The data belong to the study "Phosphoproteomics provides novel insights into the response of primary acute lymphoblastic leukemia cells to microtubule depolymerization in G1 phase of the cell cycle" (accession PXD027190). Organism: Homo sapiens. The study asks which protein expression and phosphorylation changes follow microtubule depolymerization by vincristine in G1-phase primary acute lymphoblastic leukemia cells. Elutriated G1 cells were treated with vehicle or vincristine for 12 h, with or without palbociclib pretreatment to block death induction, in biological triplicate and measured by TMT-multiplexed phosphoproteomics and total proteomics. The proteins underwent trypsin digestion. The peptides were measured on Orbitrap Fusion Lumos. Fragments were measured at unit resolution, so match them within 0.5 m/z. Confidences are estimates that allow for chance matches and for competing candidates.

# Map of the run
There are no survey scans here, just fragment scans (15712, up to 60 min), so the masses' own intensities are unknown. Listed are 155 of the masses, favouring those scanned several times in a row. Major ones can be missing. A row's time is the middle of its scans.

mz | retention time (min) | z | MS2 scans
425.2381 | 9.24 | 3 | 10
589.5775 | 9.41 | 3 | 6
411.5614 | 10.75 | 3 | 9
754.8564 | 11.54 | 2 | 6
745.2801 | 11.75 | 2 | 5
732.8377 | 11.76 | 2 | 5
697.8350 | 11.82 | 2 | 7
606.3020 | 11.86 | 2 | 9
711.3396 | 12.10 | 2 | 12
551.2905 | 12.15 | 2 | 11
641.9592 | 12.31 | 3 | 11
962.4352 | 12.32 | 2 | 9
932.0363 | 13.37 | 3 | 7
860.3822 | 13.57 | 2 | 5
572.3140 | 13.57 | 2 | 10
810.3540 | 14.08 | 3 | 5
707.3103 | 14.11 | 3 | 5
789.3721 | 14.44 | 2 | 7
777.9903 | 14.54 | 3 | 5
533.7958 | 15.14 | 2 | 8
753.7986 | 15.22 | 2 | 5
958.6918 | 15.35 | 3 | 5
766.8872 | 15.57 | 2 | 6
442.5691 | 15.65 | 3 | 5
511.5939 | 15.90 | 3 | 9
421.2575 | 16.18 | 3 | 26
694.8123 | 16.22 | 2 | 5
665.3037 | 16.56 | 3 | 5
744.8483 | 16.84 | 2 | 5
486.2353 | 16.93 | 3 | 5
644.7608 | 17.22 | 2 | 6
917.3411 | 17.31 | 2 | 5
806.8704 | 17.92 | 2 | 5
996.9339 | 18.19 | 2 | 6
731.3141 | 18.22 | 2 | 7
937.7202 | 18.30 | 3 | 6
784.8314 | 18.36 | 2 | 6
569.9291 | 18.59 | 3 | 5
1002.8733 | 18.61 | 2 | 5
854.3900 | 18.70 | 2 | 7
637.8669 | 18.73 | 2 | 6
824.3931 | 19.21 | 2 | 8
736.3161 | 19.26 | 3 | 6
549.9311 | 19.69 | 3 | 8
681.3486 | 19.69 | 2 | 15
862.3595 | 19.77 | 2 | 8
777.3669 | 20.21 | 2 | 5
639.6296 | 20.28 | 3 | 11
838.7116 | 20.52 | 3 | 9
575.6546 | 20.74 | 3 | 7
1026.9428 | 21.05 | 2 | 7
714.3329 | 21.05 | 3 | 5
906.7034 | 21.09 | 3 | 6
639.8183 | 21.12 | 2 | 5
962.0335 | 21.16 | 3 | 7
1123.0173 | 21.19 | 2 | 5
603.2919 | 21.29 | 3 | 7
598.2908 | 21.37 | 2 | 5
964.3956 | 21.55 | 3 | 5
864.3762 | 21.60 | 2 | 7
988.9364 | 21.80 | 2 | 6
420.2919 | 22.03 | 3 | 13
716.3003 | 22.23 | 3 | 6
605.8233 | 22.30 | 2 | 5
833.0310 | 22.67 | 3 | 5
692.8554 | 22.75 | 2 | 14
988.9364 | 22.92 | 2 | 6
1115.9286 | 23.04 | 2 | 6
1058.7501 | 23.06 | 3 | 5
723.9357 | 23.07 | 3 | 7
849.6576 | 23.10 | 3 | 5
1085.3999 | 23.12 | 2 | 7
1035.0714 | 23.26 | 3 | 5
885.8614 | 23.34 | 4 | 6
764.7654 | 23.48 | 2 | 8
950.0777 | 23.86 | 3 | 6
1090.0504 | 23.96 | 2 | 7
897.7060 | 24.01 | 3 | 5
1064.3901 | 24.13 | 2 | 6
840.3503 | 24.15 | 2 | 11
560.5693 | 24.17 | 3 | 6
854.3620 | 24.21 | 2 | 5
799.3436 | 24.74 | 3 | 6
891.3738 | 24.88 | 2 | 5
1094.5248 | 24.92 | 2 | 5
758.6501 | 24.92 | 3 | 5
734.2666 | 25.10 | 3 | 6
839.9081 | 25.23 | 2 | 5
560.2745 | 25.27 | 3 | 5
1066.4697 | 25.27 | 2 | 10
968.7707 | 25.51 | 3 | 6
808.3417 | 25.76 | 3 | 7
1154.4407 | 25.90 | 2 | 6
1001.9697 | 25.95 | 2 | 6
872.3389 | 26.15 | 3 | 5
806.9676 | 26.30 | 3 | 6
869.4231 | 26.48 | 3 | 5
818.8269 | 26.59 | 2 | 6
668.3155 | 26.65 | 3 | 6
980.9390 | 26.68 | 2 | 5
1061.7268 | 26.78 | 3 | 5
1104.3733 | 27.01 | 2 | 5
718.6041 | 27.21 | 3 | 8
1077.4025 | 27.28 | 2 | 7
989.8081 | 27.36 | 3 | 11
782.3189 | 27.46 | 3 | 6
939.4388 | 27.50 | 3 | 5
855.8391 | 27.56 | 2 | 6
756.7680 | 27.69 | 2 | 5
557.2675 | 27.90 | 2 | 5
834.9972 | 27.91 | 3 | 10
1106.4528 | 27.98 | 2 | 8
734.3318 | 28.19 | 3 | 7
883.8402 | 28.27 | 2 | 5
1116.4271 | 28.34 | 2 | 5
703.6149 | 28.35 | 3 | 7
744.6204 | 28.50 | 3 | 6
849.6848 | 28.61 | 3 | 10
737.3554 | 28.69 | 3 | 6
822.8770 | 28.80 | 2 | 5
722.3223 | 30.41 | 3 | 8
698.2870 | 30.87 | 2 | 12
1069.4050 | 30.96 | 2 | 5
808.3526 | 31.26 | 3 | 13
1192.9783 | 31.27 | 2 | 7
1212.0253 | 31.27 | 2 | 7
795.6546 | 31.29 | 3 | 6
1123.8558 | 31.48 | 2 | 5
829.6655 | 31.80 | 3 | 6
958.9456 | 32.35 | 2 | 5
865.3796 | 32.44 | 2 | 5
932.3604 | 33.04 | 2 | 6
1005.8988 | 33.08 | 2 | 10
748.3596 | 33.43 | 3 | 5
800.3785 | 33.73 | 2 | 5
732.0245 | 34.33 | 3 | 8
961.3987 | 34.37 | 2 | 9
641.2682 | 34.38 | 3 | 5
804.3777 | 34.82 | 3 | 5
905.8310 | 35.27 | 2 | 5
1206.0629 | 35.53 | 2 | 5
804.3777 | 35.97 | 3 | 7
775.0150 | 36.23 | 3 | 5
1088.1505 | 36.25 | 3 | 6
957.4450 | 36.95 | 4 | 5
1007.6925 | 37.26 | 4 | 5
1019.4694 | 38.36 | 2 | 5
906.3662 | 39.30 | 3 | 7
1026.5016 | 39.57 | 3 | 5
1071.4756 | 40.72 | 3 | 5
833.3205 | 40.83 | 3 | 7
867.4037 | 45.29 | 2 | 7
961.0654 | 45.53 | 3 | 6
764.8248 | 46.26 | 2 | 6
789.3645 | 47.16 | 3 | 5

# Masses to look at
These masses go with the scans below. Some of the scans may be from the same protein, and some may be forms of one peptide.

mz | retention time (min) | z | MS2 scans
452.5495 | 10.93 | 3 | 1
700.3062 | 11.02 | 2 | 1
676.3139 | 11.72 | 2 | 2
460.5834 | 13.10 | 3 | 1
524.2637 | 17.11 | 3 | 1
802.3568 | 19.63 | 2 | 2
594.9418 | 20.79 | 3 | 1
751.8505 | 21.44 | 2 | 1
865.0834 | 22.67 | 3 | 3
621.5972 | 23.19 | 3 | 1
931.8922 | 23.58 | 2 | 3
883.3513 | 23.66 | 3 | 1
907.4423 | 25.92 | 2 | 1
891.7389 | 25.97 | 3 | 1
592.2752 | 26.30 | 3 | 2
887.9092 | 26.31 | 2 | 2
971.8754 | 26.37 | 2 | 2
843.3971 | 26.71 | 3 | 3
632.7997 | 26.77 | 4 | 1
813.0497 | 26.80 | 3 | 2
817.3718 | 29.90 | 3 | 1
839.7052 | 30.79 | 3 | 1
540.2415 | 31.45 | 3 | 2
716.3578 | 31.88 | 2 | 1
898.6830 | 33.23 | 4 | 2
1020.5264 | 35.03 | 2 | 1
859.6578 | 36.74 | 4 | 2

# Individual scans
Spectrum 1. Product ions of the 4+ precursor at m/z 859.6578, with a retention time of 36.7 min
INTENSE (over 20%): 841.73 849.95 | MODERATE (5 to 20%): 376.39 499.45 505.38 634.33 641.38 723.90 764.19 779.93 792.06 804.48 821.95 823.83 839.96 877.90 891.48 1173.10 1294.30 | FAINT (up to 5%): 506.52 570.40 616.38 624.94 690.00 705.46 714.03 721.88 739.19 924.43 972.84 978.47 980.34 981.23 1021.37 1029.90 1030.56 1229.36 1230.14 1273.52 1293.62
Peaks accounted for: 376.39 is y1 +K[TMT6plex]; 505.38 is y2 +E; 634.33 is y3 +E; 624.94 is y8^2; 792.06 is y17^3; 1273.52 is y19^2 +GD; 499.45 is b3 +[TMT6plex]-GLV; 570.40 is b4 +A; 641.38 is b5 +A; 804.48 is b6 +Y; 891.48 is b7 +S; 1029.90 is b17^2; 1229.36 is b20^2 +ERL; 1293.62 is b21^2 +E; 616.38 is y3-18; 506.52 is y2 M+1
Leading candidate: [TMT6plex]-GLVAAYSGDS[Phospho]DNEEELVERLESEEEK[TMT6plex]
Confidence: 80%
Alternative assignments: [TMT6plex]-GLVAAYS[Phospho]GDSDNEEELVERLESEEEK[TMT6plex] (prob. 15%)
The fragments leave the site open.

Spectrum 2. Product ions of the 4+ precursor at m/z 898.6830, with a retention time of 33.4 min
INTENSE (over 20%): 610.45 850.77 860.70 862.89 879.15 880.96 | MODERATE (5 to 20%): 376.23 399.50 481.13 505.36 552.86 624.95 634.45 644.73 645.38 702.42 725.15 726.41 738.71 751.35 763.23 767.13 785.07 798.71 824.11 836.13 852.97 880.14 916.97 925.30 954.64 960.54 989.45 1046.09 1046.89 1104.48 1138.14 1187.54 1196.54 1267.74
Peaks accounted for: 376.23 is y1 +K[TMT6plex]; 505.36 is y2 +E; 634.45 is y3 +E; 763.23 is y4 +E; 624.95 is y8^2; 989.45 is y14^2; 1046.09 is y15^2 +N; 726.41 is b5; 399.50 is b6^2 +A; 960.54 is b7 +Y; 481.13 is b7^2; 552.86 is b9^2 +SG; 610.45 is b10^2 +D; 751.35 is b12^2 +S[Phospho]D; 1138.14 is y17-98^2; 1267.74 is y20-98^2; 644.73 is b11-98^2; 702.42 is b12-98^2; 824.11 is b14-98^2
Leading candidate: [TMT6plex]-RGLVAAYSGDS[Phospho]DNEEELVERLESEEEK[TMT6plex]
Confidence: 95%

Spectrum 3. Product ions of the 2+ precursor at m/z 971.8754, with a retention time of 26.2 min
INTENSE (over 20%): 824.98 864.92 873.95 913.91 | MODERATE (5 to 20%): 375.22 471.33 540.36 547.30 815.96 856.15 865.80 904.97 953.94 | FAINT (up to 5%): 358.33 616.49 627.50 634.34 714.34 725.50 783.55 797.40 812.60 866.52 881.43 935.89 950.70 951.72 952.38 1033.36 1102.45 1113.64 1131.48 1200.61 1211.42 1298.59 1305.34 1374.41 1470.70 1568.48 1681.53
Peaks accounted for: 375.22 is y3 +ISR; 547.30 is y5 +GD; 634.34 is y6 +S; 797.40 is y7 +Y; 1305.34 is y11; 358.33 is b1 +[TMT6plex]-Q; 471.33 is b2 +L; 1681.53 is b12; 866.52 is y8-98; 1033.36 is y9-98; 1374.41 is y12-98; 540.36 is b3-98; 627.50 is b4-98; 714.34 is b5-98; 881.43 is b6-98; 1211.42 is b8-98; 1298.59 is b9-98; 1470.70 is b11-98
Leading candidate: [TMT6plex]-QLS[Phospho]SSS[Phospho]S[Phospho]YSGDISR
Confidence: 80%
Alternative assignments: [TMT6plex]-QLSS[Phospho]SS[Phospho]S[Phospho]YSGDISR (prob. 5%)
The fragments leave the site open.

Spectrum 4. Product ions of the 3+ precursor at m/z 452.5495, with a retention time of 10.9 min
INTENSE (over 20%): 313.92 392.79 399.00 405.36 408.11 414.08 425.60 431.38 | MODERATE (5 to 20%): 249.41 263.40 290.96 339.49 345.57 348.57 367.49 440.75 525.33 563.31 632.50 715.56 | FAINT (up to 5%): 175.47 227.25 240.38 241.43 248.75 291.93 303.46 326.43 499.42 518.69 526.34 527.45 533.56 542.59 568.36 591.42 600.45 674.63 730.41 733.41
Peaks accounted for: 563.31 is y4; 730.41 is y5 +S[Phospho]; 525.33 is b3 +[TMT6plex]-GTH; 263.40 is b3^2; 313.92 is b4^2 +T; 527.45 is b7^2 +S[Phospho]LM[Oxidation]; 591.42 is b8^2 +Q; 733.41 is y6-98; 367.49 is y6-98^2; 348.57 is b5-98^2; 542.59 is b8-98^2; 526.34 is b3 M+1
Leading candidate: [TMT6plex]-GTHTS[Phospho]LM[Oxidation]QR
Confidence: 98%

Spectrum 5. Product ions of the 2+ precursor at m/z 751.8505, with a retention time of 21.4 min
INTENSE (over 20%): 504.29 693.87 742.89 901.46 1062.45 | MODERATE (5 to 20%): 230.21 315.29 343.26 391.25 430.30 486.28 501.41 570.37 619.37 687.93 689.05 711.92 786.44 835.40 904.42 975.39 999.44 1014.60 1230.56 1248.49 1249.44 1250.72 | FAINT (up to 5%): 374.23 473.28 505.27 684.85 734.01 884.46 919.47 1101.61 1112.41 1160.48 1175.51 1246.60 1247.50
Peaks accounted for: 391.25 is y3 +SER; 504.29 is y4 +I; 619.37 is y5 +D; 835.40 is y7 +SE; 1160.48 is y10 +SAS[Phospho]; 343.26 is b1 +[TMT6plex]-L; 430.30 is b2 +S; 501.41 is b3 +A; 884.46 is b6 +S[Phospho]SE; 999.44 is b7 +D; 1112.41 is b8 +I; 374.23 is y3-17; 486.28 is y4-18; 904.42 is y8-98; 975.39 is y9-98; 1062.45 is y10-98; 570.37 is b4-98; 786.44 is b6-98; 901.46 is b7-98; 1014.60 is b8-98; 1101.61 is b9-98; 1230.56 is b10-98; 315.29 is a1; 473.28 is a3; 742.89 is parent-18^2; 505.27 is y4 M+1
Leading candidate: [TMT6plex]-LSAS[Phospho]SEDISER
Confidence: 95%

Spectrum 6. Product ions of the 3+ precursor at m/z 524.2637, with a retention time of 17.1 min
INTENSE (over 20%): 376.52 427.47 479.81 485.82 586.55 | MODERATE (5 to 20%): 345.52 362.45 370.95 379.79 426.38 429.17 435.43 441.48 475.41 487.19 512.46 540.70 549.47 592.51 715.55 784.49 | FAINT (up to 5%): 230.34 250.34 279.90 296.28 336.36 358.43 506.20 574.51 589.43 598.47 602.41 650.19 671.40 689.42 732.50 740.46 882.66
Peaks accounted for: 376.52 is y1 +K[TMT6plex]; 592.51 is y3 +TD; 345.52 is y4^2 +P; 429.17 is y5^2 +S[Phospho]; 586.55 is b3 +[TMT6plex]-QEV; 715.55 is b4 +E; 540.70 is b7^2 +S[Phospho]PT; 336.36 is y4-18^2; 379.79 is y5-98^2; 784.49 is b5-98; 441.48 is b6-98^2; 549.47 is b8-98^2; 589.43 is b8-18^2
Leading candidate: [TMT6plex]-QEVES[Phospho]PTDK[TMT6plex]
Confidence: 99%

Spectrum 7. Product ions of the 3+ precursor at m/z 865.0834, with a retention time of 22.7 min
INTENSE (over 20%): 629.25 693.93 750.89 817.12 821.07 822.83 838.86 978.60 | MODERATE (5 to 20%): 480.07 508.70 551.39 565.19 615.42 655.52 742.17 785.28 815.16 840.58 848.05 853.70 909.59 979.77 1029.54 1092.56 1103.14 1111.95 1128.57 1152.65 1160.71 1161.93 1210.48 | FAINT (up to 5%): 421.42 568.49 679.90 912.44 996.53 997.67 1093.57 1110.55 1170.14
Peaks accounted for: 421.42 is y3 +FVR; 568.49 is y4 +F; 655.52 is y5 +S; 840.58 is y7 +GQ; 615.42 is b3 +[TMT6plex]-RTQ; 480.07 is b6^2 +SQQ; 508.70 is b7^2 +G; 1128.57 is b8 +L; 565.19 is b8^2; 629.25 is b9^2 +Q; 750.89 is b11^2 +EN; 1160.71 is b18^2; 1210.48 is b19^2 +V; 551.39 is y4-17; 909.59 is y8-98; 996.53 is y9-98; 1111.95 is b18-98^2
Leading candidate: [TMT6plex]-RTQSQQGLQENSS[Phospho]GQSFFVR
Confidence: 60%
Alternative assignments: [TMT6plex]-RTQSQQGLQENS[Phospho]SGQSFFVR (prob. 30%); [TMT6plex]-RTQSQQGLQENSSGQS[Phospho]FFVR (prob. 5%)
The fragments leave the site open.

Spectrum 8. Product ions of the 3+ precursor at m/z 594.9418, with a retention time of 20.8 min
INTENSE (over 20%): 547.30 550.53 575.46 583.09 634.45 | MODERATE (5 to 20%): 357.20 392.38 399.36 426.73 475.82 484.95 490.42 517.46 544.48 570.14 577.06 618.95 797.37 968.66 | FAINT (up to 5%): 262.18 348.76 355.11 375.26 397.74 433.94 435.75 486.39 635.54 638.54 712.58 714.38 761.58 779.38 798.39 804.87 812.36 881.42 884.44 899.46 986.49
Peaks accounted for: 262.18 is y2 +SR; 375.26 is y3 +I; 490.42 is y4 +D; 547.30 is y5 +G; 634.45 is y6 +S; 797.37 is y7 +Y; 399.36 is y7^2; 884.44 is y8 +S; 486.39 is y9^2 +S; 812.36 is b5; 899.46 is b6 +S; 986.49 is b7 +S; 575.46 is b8^2 +Y; 618.95 is b9^2 +S; 761.58 is b12^2 +GDI; 804.87 is b13^2 +S; 357.20 is y3-18; 779.38 is y7-18; 714.38 is b5-98; 881.42 is b6-18; 484.95 is b7-18^2; 570.14 is b9-98^2; 712.58 is b12-98^2; 635.54 is y6 M+1; 798.39 is y7 M+1
Leading candidate: [TMT6plex]-QLS[Phospho]SSSSYSGDISR
Confidence: 70%
Alternative assignments: [TMT6plex]-QLSS[Phospho]SSSYSGDISR (prob. 20%); [TMT6plex]-QLSSS[Phospho]SSYSGDISR (prob. 5%)
The fragments leave the site open.

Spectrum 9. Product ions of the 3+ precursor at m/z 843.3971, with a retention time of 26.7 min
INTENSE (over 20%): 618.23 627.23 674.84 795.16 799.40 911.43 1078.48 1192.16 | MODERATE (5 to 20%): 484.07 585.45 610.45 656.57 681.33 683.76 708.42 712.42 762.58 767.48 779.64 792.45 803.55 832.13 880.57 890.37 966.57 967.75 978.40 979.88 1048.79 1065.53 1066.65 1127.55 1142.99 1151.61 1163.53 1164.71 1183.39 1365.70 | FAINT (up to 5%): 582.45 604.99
Peaks accounted for: 708.42 is y5; 978.40 is y8 +AQA; 1163.53 is y10 +GQ; 582.45 is y10^2; 585.45 is b3 +[TMT6plex]-QQV; 656.57 is b4 +A; 803.55 is b5 +F; 966.57 is b6 +Y; 484.07 is b6^2; 1151.61 is b8 +GQ; 627.23 is b9^2 +T; 1365.70 is b10 +L; 683.76 is b10^2; 911.43 is b15^2; 979.88 is b16^2 +H; 610.45 is y5-98; 681.33 is y6-98; 890.37 is y7-17; 880.57 is y8-98; 1065.53 is y10-98; 674.84 is b10-18^2; 1078.48 is b18-98^2; 1142.99 is b19-98^2; 967.75 is b6 M+1; 1066.65 is y10-98 M+1; 1164.71 is y10 M+1
Leading candidate: [TMT6plex]-QQVAFYGQTLGQAQAHS[Phospho]QEQ
Confidence: 99%

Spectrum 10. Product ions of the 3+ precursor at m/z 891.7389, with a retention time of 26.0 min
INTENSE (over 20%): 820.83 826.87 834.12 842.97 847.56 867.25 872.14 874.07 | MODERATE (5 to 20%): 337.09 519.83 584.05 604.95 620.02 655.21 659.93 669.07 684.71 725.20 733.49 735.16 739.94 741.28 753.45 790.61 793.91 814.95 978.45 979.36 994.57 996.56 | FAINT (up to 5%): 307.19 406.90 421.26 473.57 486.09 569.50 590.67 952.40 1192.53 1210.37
Peaks accounted for: 421.26 is y3 +FVR; 655.21 is y5 +SF; 519.83 is b6^2; 790.61 is b11^2; 834.12 is b12^2 +S; 996.56 is y9-98; 406.90 is b5-98^2; 620.02 is b9-98^2; 604.95 is y10^2 or b8^2; 669.07 is b9^2 or y11^2; 684.71 is b10-98^2 or y12-98^2; 733.49 is y12^2 or b10^2; 741.28 is b11-98^2 or y13-98^2
Leading candidate: [TMT6plex]-RTQS[Phospho]QQGLQENSS[Phospho]GQSFFVR
Confidence: 25%
Alternative assignments: [TMT6plex]-RTQS[Phospho]QQGLQENS[Phospho]SGQSFFVR (prob. 25%); [TMT6plex]-RTQS[Phospho]QQGLQENSSGQS[Phospho]FFVR (prob. 25%); [TMT6plex]-RT[Phospho]QSQQGLQENSS[Phospho]GQSFFVR (prob. 5%)
The fragments leave the site open.

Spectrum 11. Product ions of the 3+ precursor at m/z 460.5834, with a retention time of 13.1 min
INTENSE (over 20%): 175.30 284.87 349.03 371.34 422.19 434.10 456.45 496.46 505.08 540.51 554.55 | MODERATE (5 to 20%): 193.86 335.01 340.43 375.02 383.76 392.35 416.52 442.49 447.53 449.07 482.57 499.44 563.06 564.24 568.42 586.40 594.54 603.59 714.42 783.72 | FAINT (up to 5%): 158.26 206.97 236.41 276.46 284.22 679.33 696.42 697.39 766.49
Peaks accounted for: 175.30 is y1 +R; 371.34 is y3 +PV; 586.40 is y5 +SQ; 714.42 is y6 +Q; 193.86 is b1^2 +[TMT6plex]-R; 603.59 is b8^2; 158.26 is y1-17; 697.39 is y6-17; 449.07 is y8-98^2; 456.45 is b6-98^2; 496.46 is b6-18^2; 594.54 is b8-18^2; 284.87 is b3-98^2 or y5-18^2; 349.03 is b4-98^2 or y6-18^2; 392.35 is b5-98^2 or y7-98^2; 499.44 is b2 or y4; 505.08 is b7-98^2 or b6^2
Leading candidate: [TMT6plex]-RIS[Phospho]QSQPVR
Confidence: 90%
Alternative assignments: [TMT6plex]-RISQS[Phospho]QPVR (prob. 5%)
The fragments leave the site open.

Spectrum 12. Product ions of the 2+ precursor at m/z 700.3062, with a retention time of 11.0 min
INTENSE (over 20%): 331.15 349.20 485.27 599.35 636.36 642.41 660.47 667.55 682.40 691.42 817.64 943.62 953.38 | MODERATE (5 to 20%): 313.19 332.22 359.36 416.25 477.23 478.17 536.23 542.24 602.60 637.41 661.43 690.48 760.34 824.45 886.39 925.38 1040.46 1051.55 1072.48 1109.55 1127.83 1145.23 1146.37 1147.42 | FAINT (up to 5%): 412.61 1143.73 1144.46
Peaks accounted for: 349.20 is y3 +SSR; 478.17 is y4 +E; 760.34 is y7 +GPQ; 817.64 is y8 +G; 359.36 is b1 +[TMT6plex]-E; 416.25 is b2 +G; 1051.55 is b8; 886.39 is y9-98; 943.62 is y10-98; 485.27 is b3-98; 542.24 is b4-98; 599.35 is b5-98; 824.45 is b7-98; 953.38 is b8-98; 1040.46 is b9-98; 1127.83 is b10-98; 331.15 is a1 or y3-18; 691.42 is parent-18^2
Leading candidate: [TMT6plex]-EGS[Phospho]GGPQESSR
Confidence: 99%

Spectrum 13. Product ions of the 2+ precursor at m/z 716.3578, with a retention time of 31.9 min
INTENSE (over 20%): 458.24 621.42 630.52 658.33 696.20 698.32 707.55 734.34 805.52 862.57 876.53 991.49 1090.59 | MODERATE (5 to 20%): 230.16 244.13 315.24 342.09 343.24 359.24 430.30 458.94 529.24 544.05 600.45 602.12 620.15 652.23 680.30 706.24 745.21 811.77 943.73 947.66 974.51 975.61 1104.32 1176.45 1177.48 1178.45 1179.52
Peaks accounted for: 342.09 is y2 +S[Phospho]R; 698.32 is y6; 974.51 is y8 +YI; 343.24 is b1 +[TMT6plex]-I; 458.24 is b2 +D; 621.42 is b3 +Y; 734.34 is b4 +I; 805.52 is b5 +A; 862.57 is b6 +G; 975.61 is b7 +L; 1090.59 is b8 +D; 244.13 is y2-98; 359.24 is y3-98; 529.24 is y5-98; 600.45 is y6-98; 680.30 is y6-18; 876.53 is y8-98; 991.49 is y9-98; 315.24 is a1; 430.30 is a2; 947.66 is a7; 707.55 is parent-18^2
Leading candidate: [TMT6plex]-IDYIAGLDS[Phospho]R
Confidence: 99%

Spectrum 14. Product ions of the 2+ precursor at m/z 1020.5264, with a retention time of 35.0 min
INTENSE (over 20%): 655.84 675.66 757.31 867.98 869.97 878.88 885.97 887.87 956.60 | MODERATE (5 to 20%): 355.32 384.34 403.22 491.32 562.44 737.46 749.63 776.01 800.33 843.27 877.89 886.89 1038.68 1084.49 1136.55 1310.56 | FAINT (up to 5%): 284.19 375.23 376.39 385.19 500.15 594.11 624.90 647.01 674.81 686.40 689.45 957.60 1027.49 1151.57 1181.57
Peaks accounted for: none
Leading candidate: unidentified

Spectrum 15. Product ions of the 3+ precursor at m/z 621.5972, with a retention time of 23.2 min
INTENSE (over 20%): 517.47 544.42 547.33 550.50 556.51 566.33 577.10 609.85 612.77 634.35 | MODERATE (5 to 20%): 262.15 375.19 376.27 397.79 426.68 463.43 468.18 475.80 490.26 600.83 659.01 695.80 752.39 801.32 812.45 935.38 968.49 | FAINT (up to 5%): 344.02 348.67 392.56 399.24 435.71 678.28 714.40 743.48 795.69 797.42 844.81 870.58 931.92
Peaks accounted for: 262.15 is y2 +SR; 375.19 is y3 +I; 490.26 is y4 +D; 547.33 is y5 +G; 634.35 is y6 +S; 797.42 is y7 +Y; 399.24 is y7^2; 612.77 is y11^2; 812.45 is b5; 659.01 is b9^2; 801.32 is b12^2 +GDI; 844.81 is b13^2 +S; 517.47 is y9-18^2; 714.40 is b5-98; 968.49 is b7-98; 566.33 is b8-98^2; 609.85 is b9-98^2; 678.28 is b10-18^2; 695.80 is b11-98^2; 752.39 is b12-98^2
Leading candidate: [TMT6plex]-QLS[Phospho]SSS[Phospho]SYSGDISR
Confidence: 25%
Alternative assignments: [TMT6plex]-QLS[Phospho]SSSS[Phospho]YSGDISR (prob. 20%); [TMT6plex]-QLSS[Phospho]SS[Phospho]SYSGDISR (prob. 10%); [TMT6plex]-QLSS[Phospho]SSS[Phospho]YSGDISR (prob. 10%)
The fragments leave the site open.

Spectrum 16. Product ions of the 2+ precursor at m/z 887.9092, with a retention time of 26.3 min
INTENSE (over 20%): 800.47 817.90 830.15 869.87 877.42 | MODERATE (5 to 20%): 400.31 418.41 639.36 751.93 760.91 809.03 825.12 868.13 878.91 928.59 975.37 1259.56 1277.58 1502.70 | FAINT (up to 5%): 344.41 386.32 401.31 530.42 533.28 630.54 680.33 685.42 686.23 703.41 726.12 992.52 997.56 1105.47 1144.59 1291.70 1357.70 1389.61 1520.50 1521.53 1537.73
Peaks accounted for: 418.41 is y3 +NER; 533.28 is y4 +D; 680.33 is y5 +F; 975.37 is y8 +GAS[Phospho]; 1389.61 is y11 +WLD; 386.32 is b1 +[TMT6plex]-R; 685.42 is b3 +WL; 800.47 is b4 +D; 928.59 is b6 +GA; 1357.70 is b9 +S[Phospho]FD; 400.31 is y3-18; 877.42 is y8-98; 992.52 is y9-98; 1105.47 is y10-98; 1291.70 is y11-98; 997.56 is b7-98; 1144.59 is b8-98; 1259.56 is b9-98; 1502.70 is b11-98; 751.93 is b11-98^2; 878.91 is parent-18^2
Leading candidate: [TMT6plex]-RWLDGAS[Phospho]FDNER
Confidence: 99%

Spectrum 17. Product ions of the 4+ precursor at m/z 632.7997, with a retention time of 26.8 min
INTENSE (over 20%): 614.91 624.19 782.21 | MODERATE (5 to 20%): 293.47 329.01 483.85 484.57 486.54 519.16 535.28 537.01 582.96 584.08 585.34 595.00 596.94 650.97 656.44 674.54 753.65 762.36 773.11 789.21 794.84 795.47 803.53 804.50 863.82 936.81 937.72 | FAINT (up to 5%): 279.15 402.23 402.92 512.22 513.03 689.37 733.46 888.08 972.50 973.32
Same neutral mass as scan 9, in a different charge state and at about the same time. Recurring here: that scan's b3, b4 and b5.
Peaks accounted for: 689.37 is y12^2; 753.65 is y13^2 +Q; 782.21 is y14^2 +G; 863.82 is y15^2 +Y; 936.81 is y16^2 +F; 972.50 is y17^2 +A; 486.54 is b2 +[TMT6plex]-QQ; 585.34 is b3 +V; 293.47 is b3^2; 656.44 is b4 +A; 329.01 is b4^2; 803.53 is b5 +F; 762.36 is y6-17; 888.08 is y16-98^2; 973.32 is y18-98^2; 674.54 is b10-18^2; 804.50 is b5 M+1
Leading candidate: [TMT6plex]-QQVAFYGQTLGQAQAHS[Phospho]QEQ
Confidence: 80%
Alternative assignments: [TMT6plex]-QQVAFYGQT[Phospho]LGQAQAHSQEQ (prob. 10%)
The fragments leave the site open.

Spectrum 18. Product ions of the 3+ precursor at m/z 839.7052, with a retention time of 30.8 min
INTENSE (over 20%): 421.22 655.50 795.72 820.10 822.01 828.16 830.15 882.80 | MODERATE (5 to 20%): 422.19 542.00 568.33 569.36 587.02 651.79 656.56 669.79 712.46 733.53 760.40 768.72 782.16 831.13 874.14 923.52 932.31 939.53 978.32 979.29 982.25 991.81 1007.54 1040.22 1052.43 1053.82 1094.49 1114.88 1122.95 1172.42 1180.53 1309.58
Peaks accounted for: 421.22 is y3 +FVR; 568.33 is y4 +F; 1007.54 is y8; 1094.49 is y9 +S; 733.53 is y12^2 +QEN; 939.53 is b6; 1052.43 is b7 +L; 1180.53 is b8 +Q; 1309.58 is b9 +E; 712.46 is b10^2 +N; 932.31 is b14^2; 542.00 is b8-98^2; 1040.22 is b16-18^2; 655.50 is y5 or b9^2; 882.80 is b14-98^2 or y15^2; 1122.95 is b18-98^2 or b17^2; 422.19 is y3 M+1; 569.36 is y4 M+1
Leading candidate: [TMT6plex]-TQS[Phospho]QQGLQENSS[Phospho]GQSFFVR
Confidence: 35%
Alternative assignments: [TMT6plex]-TQS[Phospho]QQGLQENS[Phospho]SGQSFFVR (prob. 20%); [TMT6plex]-TQS[Phospho]QQGLQENSSGQS[Phospho]FFVR (prob. 15%); [TMT6plex]-T[Phospho]QSQQGLQENSS[Phospho]GQSFFVR (prob. 10%)
The fragments leave the site open.

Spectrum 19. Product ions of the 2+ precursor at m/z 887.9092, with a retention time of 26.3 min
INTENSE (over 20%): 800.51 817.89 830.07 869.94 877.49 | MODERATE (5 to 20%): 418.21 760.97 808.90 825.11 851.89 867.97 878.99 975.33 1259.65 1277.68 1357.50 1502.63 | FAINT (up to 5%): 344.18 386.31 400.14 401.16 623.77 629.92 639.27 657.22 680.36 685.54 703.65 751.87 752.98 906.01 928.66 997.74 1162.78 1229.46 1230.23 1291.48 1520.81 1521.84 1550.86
The same precursor as scan 16 and at about the same time. Recurring here: that scan's b1, b3, b4, b6, b9, y3, y5 and y8.
Peaks accounted for: 418.21 is y3 +NER; 680.36 is y5 +FD; 975.33 is y8 +GAS[Phospho]; 386.31 is b1 +[TMT6plex]-R; 685.54 is b3 +WL; 800.51 is b4 +D; 928.66 is b6 +GA; 1357.50 is b9 +S[Phospho]FD; 400.14 is y3-18; 877.49 is y8-98; 1291.48 is y11-98; 997.74 is b7-98; 1259.65 is b9-98; 1502.63 is b11-98; 751.87 is b11-98^2; 878.99 is parent-18^2
Leading candidate: [TMT6plex]-RWLDGAS[Phospho]FDNER
Confidence: 99%

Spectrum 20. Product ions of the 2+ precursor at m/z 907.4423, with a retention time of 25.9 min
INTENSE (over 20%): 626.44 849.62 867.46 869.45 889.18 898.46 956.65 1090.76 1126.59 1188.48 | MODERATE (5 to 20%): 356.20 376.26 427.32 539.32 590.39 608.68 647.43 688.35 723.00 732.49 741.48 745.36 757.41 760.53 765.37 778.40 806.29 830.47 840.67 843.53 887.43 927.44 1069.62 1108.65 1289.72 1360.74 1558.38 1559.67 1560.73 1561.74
Peaks accounted for: 376.26 is y1 +K[TMT6plex]; 539.32 is y2 +Y; 626.44 is y3 +S; 741.48 is y4 +D; 869.45 is y6 +GA; 956.65 is y7 +S; 1069.62 is y8 +L; 1126.59 is y9 +G; 1289.72 is y10 +Y; 1360.74 is y11 +A; 688.35 is b4; 745.36 is b5 +G; 1188.48 is b10; 1108.65 is y9-18; 356.20 is b2-98; 427.32 is b3-98; 590.39 is b4-98; 647.43 is b5-98; 760.53 is b6-98; 927.44 is b7-18; 1090.76 is b10-98; 830.47 is a6; 898.46 is parent-18^2
Leading candidate: [TMT6plex]-GS[Phospho]AYGLSGADSYK[TMT6plex]
Confidence: 99%

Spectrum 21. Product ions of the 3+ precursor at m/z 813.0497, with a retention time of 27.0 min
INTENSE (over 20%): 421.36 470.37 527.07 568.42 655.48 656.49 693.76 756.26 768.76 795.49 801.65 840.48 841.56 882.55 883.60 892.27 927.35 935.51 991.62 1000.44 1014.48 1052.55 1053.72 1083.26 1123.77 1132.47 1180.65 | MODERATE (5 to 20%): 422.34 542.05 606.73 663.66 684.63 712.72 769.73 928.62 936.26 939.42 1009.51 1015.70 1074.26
Peaks accounted for: 421.36 is y3 +FVR; 568.42 is y4 +F; 655.48 is y5 +S; 840.48 is y7 +GQ; 927.35 is y8 +S; 1014.48 is y9 +S; 693.76 is y12^2 +QEN; 882.55 is b5; 939.42 is b6 +G; 1052.55 is b7 +L; 1180.65 is b8 +Q; 712.72 is b10^2 +EN; 756.26 is b11^2 +S; 892.27 is b14^2 +SGQ; 935.51 is b15^2 +S; 1132.47 is b18^2 +FFV; 684.63 is y12-18^2; 606.73 is b9-98^2; 663.66 is b10-98^2; 422.34 is y3 M+1; 883.60 is b5 M+1; 1053.72 is b7 M+1
Leading candidate: [TMT6plex]-TQS[Phospho]QQGLQENSSGQSFFVR
Confidence: 80%
Alternative assignments: [TMT6plex]-T[Phospho]QSQQGLQENSSGQSFFVR (prob. 15%)
The fragments leave the site open.

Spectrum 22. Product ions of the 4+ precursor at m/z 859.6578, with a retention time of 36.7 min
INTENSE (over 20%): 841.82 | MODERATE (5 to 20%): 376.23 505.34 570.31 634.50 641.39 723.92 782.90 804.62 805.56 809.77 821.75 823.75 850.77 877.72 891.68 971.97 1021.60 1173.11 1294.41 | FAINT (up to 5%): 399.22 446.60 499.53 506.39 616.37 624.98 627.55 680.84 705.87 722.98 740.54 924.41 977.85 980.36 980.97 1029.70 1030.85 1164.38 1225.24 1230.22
Compared with scan 2, this peptide measures about 156.10 Da lighter. Recurring here: scan 2's y1, y2 and y3. Shifted by that mass: scan 2's b5 to 570.31 (b4 here), b7 to 804.62 (b6 here).
Peaks accounted for: 376.23 is y1 +K[TMT6plex]; 505.34 is y2 +E; 634.50 is y3 +E; 499.53 is b3 +[TMT6plex]-GLV; 570.31 is b4 +A; 641.39 is b5 +A; 804.62 is b6 +Y; 891.68 is b7 +S; 850.77 is b14-18^2 or y5; 506.39 is y2 M+1
Leading candidate: [TMT6plex]-GLVAAYSGDS[Phospho]DNEEELVERLESEEEK[TMT6plex]
Confidence: 65%
Alternative assignments: [TMT6plex]-GLVAAYS[Phospho]GDSDNEEELVERLESEEEK[TMT6plex] (prob. 20%)
The fragments leave the site open.

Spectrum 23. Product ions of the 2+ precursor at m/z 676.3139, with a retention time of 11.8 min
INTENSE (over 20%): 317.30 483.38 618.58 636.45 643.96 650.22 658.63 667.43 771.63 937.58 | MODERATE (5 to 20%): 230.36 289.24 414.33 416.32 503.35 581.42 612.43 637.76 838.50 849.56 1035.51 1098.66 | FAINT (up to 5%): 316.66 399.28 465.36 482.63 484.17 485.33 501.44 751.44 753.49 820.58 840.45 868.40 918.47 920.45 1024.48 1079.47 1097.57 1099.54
Peaks accounted for: 416.32 is y4; 503.35 is y5 +S; 771.63 is y8 +PGN; 1035.51 is y10 +PS[Phospho]; 317.30 is b1 +[TMT6plex]-S; 414.33 is b2 +P; 581.42 is b3 +S[Phospho]; 849.56 is b6 +PGN; 399.28 is y4-17; 753.49 is y8-18; 840.45 is y9-98; 920.45 is y9-18; 937.58 is y10-98; 483.38 is b3-98; 751.44 is b6-98; 838.50 is b7-98; 918.47 is b7-18; 1079.47 is b10-98; 289.24 is a1; 667.43 is parent-18^2
Leading candidate: [TMT6plex]-SPS[Phospho]PGNSPSGR
Confidence: 99%

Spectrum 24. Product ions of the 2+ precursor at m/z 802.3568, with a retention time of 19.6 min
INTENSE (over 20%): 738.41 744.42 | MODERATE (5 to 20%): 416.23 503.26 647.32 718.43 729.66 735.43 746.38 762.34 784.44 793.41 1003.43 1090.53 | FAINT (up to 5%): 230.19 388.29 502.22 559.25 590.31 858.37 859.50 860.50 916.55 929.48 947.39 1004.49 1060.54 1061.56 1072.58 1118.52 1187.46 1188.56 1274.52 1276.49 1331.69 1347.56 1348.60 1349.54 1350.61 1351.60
Peaks accounted for: 744.42 is y8; 858.37 is y10 +GG; 416.23 is b1 +[TMT6plex]-W; 503.26 is b2 +S; 590.31 is b3 +S; 647.32 is b4 +G; 746.38 is b5 +V; 860.50 is b7 +GG; 947.39 is b8 +S; 1004.49 is b9 +G; 1061.56 is b10 +G; 1118.52 is b11 +G; 502.22 is y6-98; 559.25 is y7-98; 916.55 is y12-98; 1003.43 is y13-98; 929.48 is b8-18; 1187.46 is b12-98; 1274.52 is b13-98; 1331.69 is b14-98; 718.43 is a5; 1090.53 is y14-98 or a11; 793.41 is parent-18^2; 1188.56 is b12-98 M+1
Leading candidate: [TMT6plex]-WSSGVGGSGGGS[Phospho]SGR
Confidence: 60%
Alternative assignments: [TMT6plex]-WSSGVGGSGGGSS[Phospho]GR (prob. 35%)
The fragments leave the site open.

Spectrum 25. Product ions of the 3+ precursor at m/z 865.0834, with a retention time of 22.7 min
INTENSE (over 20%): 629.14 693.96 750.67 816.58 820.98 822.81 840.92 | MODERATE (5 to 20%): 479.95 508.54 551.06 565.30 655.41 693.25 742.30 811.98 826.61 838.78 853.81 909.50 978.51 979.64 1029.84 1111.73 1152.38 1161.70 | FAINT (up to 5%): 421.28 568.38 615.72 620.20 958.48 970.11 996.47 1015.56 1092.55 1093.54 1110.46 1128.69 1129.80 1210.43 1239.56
Peaks accounted for: 421.28 is y3 +FVR; 568.38 is y4 +F; 655.41 is y5 +S; 958.48 is b6; 479.95 is b6^2; 1015.56 is b7 +G; 508.54 is b7^2; 1128.69 is b8 +L; 565.30 is b8^2; 629.14 is b9^2 +Q; 693.25 is b10^2 +E; 750.67 is b11^2 +N; 970.11 is b15^2; 909.50 is y8-98; 996.47 is y9-98; 620.20 is y11-98^2; 1111.73 is b18-98^2 or b8-17; 1129.80 is b8 M+1
Leading candidate: [TMT6plex]-RTQSQQGLQENSS[Phospho]GQSFFVR
Confidence: 70%
Alternative assignments: [TMT6plex]-RTQSQQGLQENS[Phospho]SGQSFFVR (prob. 20%); [TMT6plex]-RTQSQQGLQENSSGQS[Phospho]FFVR (prob. 5%)
The fragments leave the site open.

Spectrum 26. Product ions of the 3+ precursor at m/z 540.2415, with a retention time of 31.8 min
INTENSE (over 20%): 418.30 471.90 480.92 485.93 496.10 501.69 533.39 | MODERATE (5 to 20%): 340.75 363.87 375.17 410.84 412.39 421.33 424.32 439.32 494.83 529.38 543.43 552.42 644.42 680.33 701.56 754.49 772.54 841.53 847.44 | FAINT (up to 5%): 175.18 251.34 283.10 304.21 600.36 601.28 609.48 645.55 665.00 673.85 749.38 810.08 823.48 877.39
Against scan 16, the neutral mass is about 156.10 Da lighter. Shared peaks include scan 16's y3, y4 and y5. Moved by the same mass: scan 16's b3 to 529.38 (b2 here), b4 to 644.42 (b3 here), b6 to 772.54 (b5 here).
Peaks accounted for: 175.18 is y1 +R; 304.21 is y2 +E; 418.30 is y3 +N; 533.39 is y4 +D; 680.33 is y5 +F; 340.75 is y5^2; 847.44 is y6 +S[Phospho]; 424.32 is y6^2; 529.38 is b2 +[TMT6plex]-WL; 644.42 is b3 +D; 701.56 is b4 +G; 772.54 is b5 +A; 749.38 is y6-98; 375.17 is y6-98^2; 410.84 is y7-98^2; 877.39 is y8-98; 439.32 is y8-98^2; 754.49 is b5-18; 841.53 is b6-98; 421.33 is b6-98^2; 494.83 is b7-98^2; 552.42 is b8-98^2; 673.85 is b10-98^2; 645.55 is b3 M+1
Leading candidate: [TMT6plex]-WLDGAS[Phospho]FDNER
Confidence: 99%

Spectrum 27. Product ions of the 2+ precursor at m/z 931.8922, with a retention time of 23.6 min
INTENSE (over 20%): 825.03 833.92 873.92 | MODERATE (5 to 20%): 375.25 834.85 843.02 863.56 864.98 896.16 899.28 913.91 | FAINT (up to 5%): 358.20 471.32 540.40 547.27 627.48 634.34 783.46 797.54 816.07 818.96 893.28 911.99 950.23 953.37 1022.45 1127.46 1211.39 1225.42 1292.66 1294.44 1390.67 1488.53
Peaks accounted for: 375.25 is y3 +ISR; 547.27 is y5 +GD; 634.34 is y6 +S; 797.54 is y7 +Y; 1225.42 is y11; 471.32 is b2 +[TMT6plex]-QL; 899.28 is b6; 953.37 is y9-98; 1127.46 is y11-98; 1294.44 is y12-98; 540.40 is b3-98; 627.48 is b4-98; 1211.39 is b8-18; 1390.67 is b11-98
Leading candidate: [TMT6plex]-QLS[Phospho]SSSS[Phospho]YSGDISR
Confidence: 40%
Alternative assignments: [TMT6plex]-QLS[Phospho]SSS[Phospho]SYSGDISR (prob. 25%); [TMT6plex]-QLS[Phospho]SS[Phospho]SSYSGDISR (prob. 15%)
The fragments leave the site open.

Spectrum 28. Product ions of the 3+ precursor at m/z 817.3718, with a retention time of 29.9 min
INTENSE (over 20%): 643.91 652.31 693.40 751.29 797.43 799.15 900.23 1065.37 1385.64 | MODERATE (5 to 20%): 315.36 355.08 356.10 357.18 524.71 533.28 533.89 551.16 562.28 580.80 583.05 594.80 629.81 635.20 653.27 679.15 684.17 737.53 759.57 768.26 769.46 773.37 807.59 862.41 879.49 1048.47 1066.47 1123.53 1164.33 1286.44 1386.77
Peaks accounted for: 551.16 is y4; 652.31 is y5 +T; 751.29 is y6 +V; 879.49 is y7 +Q; 1065.37 is y8 +W; 583.05 is y9^2 +V; 1123.53 is b8; 562.28 is b8^2; 1286.44 is b9 +Y; 643.91 is b9^2; 1385.64 is b10 +V; 900.23 is b13^2 +WQV; 635.20 is y5-17; 862.41 is y7-17; 594.80 is b9-98^2; 737.53 is b11-98^2; 533.28 is y8^2 or y4-18; 653.27 is y5 M+1; 1386.77 is b10 M+1
Leading candidate: [TMT6plex]-QIANS[Phospho]QDGYVWQVTDM[Oxidation]NR
Confidence: 90%

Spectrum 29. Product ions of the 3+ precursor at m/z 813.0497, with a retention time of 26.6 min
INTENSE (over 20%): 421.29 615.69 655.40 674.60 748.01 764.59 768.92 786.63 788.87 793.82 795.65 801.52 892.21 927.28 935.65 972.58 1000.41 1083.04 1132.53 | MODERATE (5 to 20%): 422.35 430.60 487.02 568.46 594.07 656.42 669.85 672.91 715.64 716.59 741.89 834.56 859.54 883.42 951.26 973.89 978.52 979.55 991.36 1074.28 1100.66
Peaks accounted for: 421.29 is y3 +FVR; 568.46 is y4 +F; 655.40 is y5 +S; 674.60 is b4; 859.54 is b6 +QG; 972.58 is b7 +L; 1100.66 is b8 +Q; 615.69 is b9^2 +E; 892.21 is b14^2; 935.65 is b15^2 +S; 422.35 is y3 M+1
Leading candidate: [TMT6plex]-TQSQQGLQENS[Phospho]SGQSFFVR
Confidence: 55%
Alternative assignments: [TMT6plex]-TQSQQGLQENSS[Phospho]GQSFFVR (prob. 40%)
The fragments leave the site open.

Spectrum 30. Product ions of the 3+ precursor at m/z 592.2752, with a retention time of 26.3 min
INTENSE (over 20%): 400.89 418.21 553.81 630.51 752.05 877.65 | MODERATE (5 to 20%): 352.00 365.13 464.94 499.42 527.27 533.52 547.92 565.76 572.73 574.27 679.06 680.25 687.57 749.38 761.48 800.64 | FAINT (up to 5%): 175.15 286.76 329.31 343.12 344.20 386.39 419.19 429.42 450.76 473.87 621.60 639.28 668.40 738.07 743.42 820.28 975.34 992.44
The same neutral mass as scan 16, in a different charge state and at about the same time. Recurring here: that scan's b1, b4, y3, y4, y5 and y8.
Peaks accounted for: 175.15 is y1 +R; 418.21 is y3 +NE; 533.52 is y4 +D; 680.25 is y5 +F; 975.34 is y8 +GAS[Phospho]; 386.39 is b1 +[TMT6plex]-R; 800.64 is b4 +WLD; 400.89 is b4^2; 429.42 is b5^2 +G; 464.94 is b6^2 +A; 749.38 is y6-98; 450.76 is y7-18^2; 992.44 is y9-98; 668.40 is b3-17; 499.42 is b7-98^2; 630.51 is b9-98^2; 687.57 is b10-98^2; 752.05 is b11-98^2; 572.73 is b8-98^2 or b2; 419.19 is y3 M+1
Leading candidate: [TMT6plex]-RWLDGAS[Phospho]FDNER
Confidence: 99%

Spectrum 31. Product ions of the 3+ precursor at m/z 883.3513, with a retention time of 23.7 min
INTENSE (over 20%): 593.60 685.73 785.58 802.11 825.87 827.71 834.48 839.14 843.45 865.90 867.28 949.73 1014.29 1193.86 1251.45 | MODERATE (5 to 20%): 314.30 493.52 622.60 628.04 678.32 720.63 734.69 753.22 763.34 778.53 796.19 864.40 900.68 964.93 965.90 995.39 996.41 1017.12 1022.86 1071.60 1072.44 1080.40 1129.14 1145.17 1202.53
Peaks accounted for: 995.39 is y8; 314.30 is b3^2 +[TMT6plex]-QIR; 493.52 is b6^2 +PC[Carbamidomethyl]T; 593.60 is b8^2 +SL; 734.69 is b10^2 +S[Phospho]D; 763.34 is b11^2 +G; 827.71 is b12^2 +E; 949.73 is b14^2 +ED; 1014.29 is b15^2 +E; 1071.60 is b16^2 +D; 1129.14 is b17^2 +D; 1193.86 is b18^2 +E; 1251.45 is b19^2 +D; 628.04 is b9-98^2; 685.73 is b10-98^2; 778.53 is b12-98^2; 900.68 is b14-98^2; 964.93 is b15-98^2; 1022.86 is b16-98^2; 1080.40 is b17-98^2 or y18-18^2; 996.41 is y8 M+1
Leading candidate: [TMT6plex]-QIRPC[Carbamidomethyl]TSLS[Phospho]DGEEDEDDEDE
Confidence: 80%
Alternative assignments: [TMT6plex]-QIRPC[Carbamidomethyl]TS[Phospho]LSDGEEDEDDEDE (prob. 15%)
The fragments leave the site open.

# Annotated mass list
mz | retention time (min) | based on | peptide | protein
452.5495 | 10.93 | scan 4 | [TMT6plex]-GTHTS[Phospho]LM[Oxidation]QR | UBR5
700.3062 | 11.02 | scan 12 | [TMT6plex]-EGS[Phospho]GGPQESSR | PAK4
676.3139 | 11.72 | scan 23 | [TMT6plex]-SPS[Phospho]PGNSPSGR | MAP3K1
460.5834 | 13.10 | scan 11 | [TMT6plex]-RIS[Phospho]QSQPVR (site uncertain) | UBR5
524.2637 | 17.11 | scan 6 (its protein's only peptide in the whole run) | [TMT6plex]-QEVES[Phospho]PTDK[TMT6plex] | MYB (rests on one peptide)
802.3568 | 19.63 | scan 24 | [TMT6plex]-WSSGVGGSGGGS[Phospho]SGR (site uncertain) | UBR5
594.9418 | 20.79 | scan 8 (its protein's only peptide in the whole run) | [TMT6plex]-QLS[Phospho]SSSSYSGDISR (site uncertain) | ABCC1 (rests on one peptide)
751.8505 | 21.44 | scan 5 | [TMT6plex]-LSAS[Phospho]SEDISER | MAP3K1
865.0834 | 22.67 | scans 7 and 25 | [TMT6plex]-RTQSQQGLQENSS[Phospho]GQSFFVR (site uncertain) | CD22
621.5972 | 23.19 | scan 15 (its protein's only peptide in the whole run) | [TMT6plex]-QLS[Phospho]SSS[Phospho]SYSGDISR (only a guess) | ABCC1, if the peptide is right (rests on one peptide)
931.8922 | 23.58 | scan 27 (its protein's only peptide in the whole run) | [TMT6plex]-QLS[Phospho]SSSS[Phospho]YSGDISR (site uncertain) | ABCC1 (rests on one peptide)
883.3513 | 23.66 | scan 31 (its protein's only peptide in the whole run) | [TMT6plex]-QIRPC[Carbamidomethyl]TSLS[Phospho]DGEEDEDDEDE (site uncertain) | ZRANB1 (rests on one peptide)
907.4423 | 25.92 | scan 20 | [TMT6plex]-GS[Phospho]AYGLSGADSYK[TMT6plex] | RBM5
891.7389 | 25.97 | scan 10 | [TMT6plex]-RTQS[Phospho]QQGLQENSS[Phospho]GQSFFVR (site uncertain) | CD22
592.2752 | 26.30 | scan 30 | [TMT6plex]-RWLDGAS[Phospho]FDNER | UBR5
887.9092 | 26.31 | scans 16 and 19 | [TMT6plex]-RWLDGAS[Phospho]FDNER | UBR5
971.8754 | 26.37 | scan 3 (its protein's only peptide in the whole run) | [TMT6plex]-QLS[Phospho]SSS[Phospho]S[Phospho]YSGDISR (site uncertain) | ABCC1 (rests on one peptide)
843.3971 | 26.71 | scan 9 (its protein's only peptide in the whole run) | [TMT6plex]-QQVAFYGQTLGQAQAHS[Phospho]QEQ | FUBP3 (rests on one peptide)
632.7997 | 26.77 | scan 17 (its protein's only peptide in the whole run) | [TMT6plex]-QQVAFYGQTLGQAQAHS[Phospho]QEQ (site uncertain) | FUBP3 (rests on one peptide)
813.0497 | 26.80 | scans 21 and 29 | [TMT6plex]-TQS[Phospho]QQGLQENSSGQSFFVR (site uncertain) | CD22
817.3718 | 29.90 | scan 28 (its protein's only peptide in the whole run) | [TMT6plex]-QIANS[Phospho]QDGYVWQVTDM[Oxidation]NR | RO60 (rests on one peptide)
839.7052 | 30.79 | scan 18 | [TMT6plex]-TQS[Phospho]QQGLQENSS[Phospho]GQSFFVR (site uncertain) | CD22
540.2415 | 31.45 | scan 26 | [TMT6plex]-WLDGAS[Phospho]FDNER | UBR5
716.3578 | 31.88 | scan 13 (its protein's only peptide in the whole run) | [TMT6plex]-IDYIAGLDS[Phospho]R | APRT (rests on one peptide)
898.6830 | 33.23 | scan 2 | [TMT6plex]-RGLVAAYSGDS[Phospho]DNEEELVERLESEEEK[TMT6plex] | RBM5
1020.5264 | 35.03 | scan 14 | unknown | -
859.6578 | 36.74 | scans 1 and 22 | [TMT6plex]-GLVAAYSGDS[Phospho]DNEEELVERLESEEEK[TMT6plex] (site uncertain) | RBM5

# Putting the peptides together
- Scans 1, 2, 20 and 22: 3 peptides of RNA-binding protein 5 (RBM5, P52756). These scans cover residues 614-640 and 788-800 of its 815 residues.
- Scans 4, 11, 16, 19, 24, 26 and 30: 5 peptides of E3 ubiquitin-protein ligase UBR5 (UBR5, O95071). These scans cover residues 132-146, 321-332, 1547-1555 and 2321-2329 of its 2799 residues.
- Scans 5 and 23: 2 peptides of Mitogen-activated protein kinase kinase kinase 1 (MAP3K1, Q13233). These scans cover residues 250-260 and 920-930 of its 1512 residues.
- Scans 7, 10, 18, 21, 25 and 29: 2 peptides of B-cell receptor CD22 (CD22, P20273). These scans cover residues 714-733 of its 847 residues.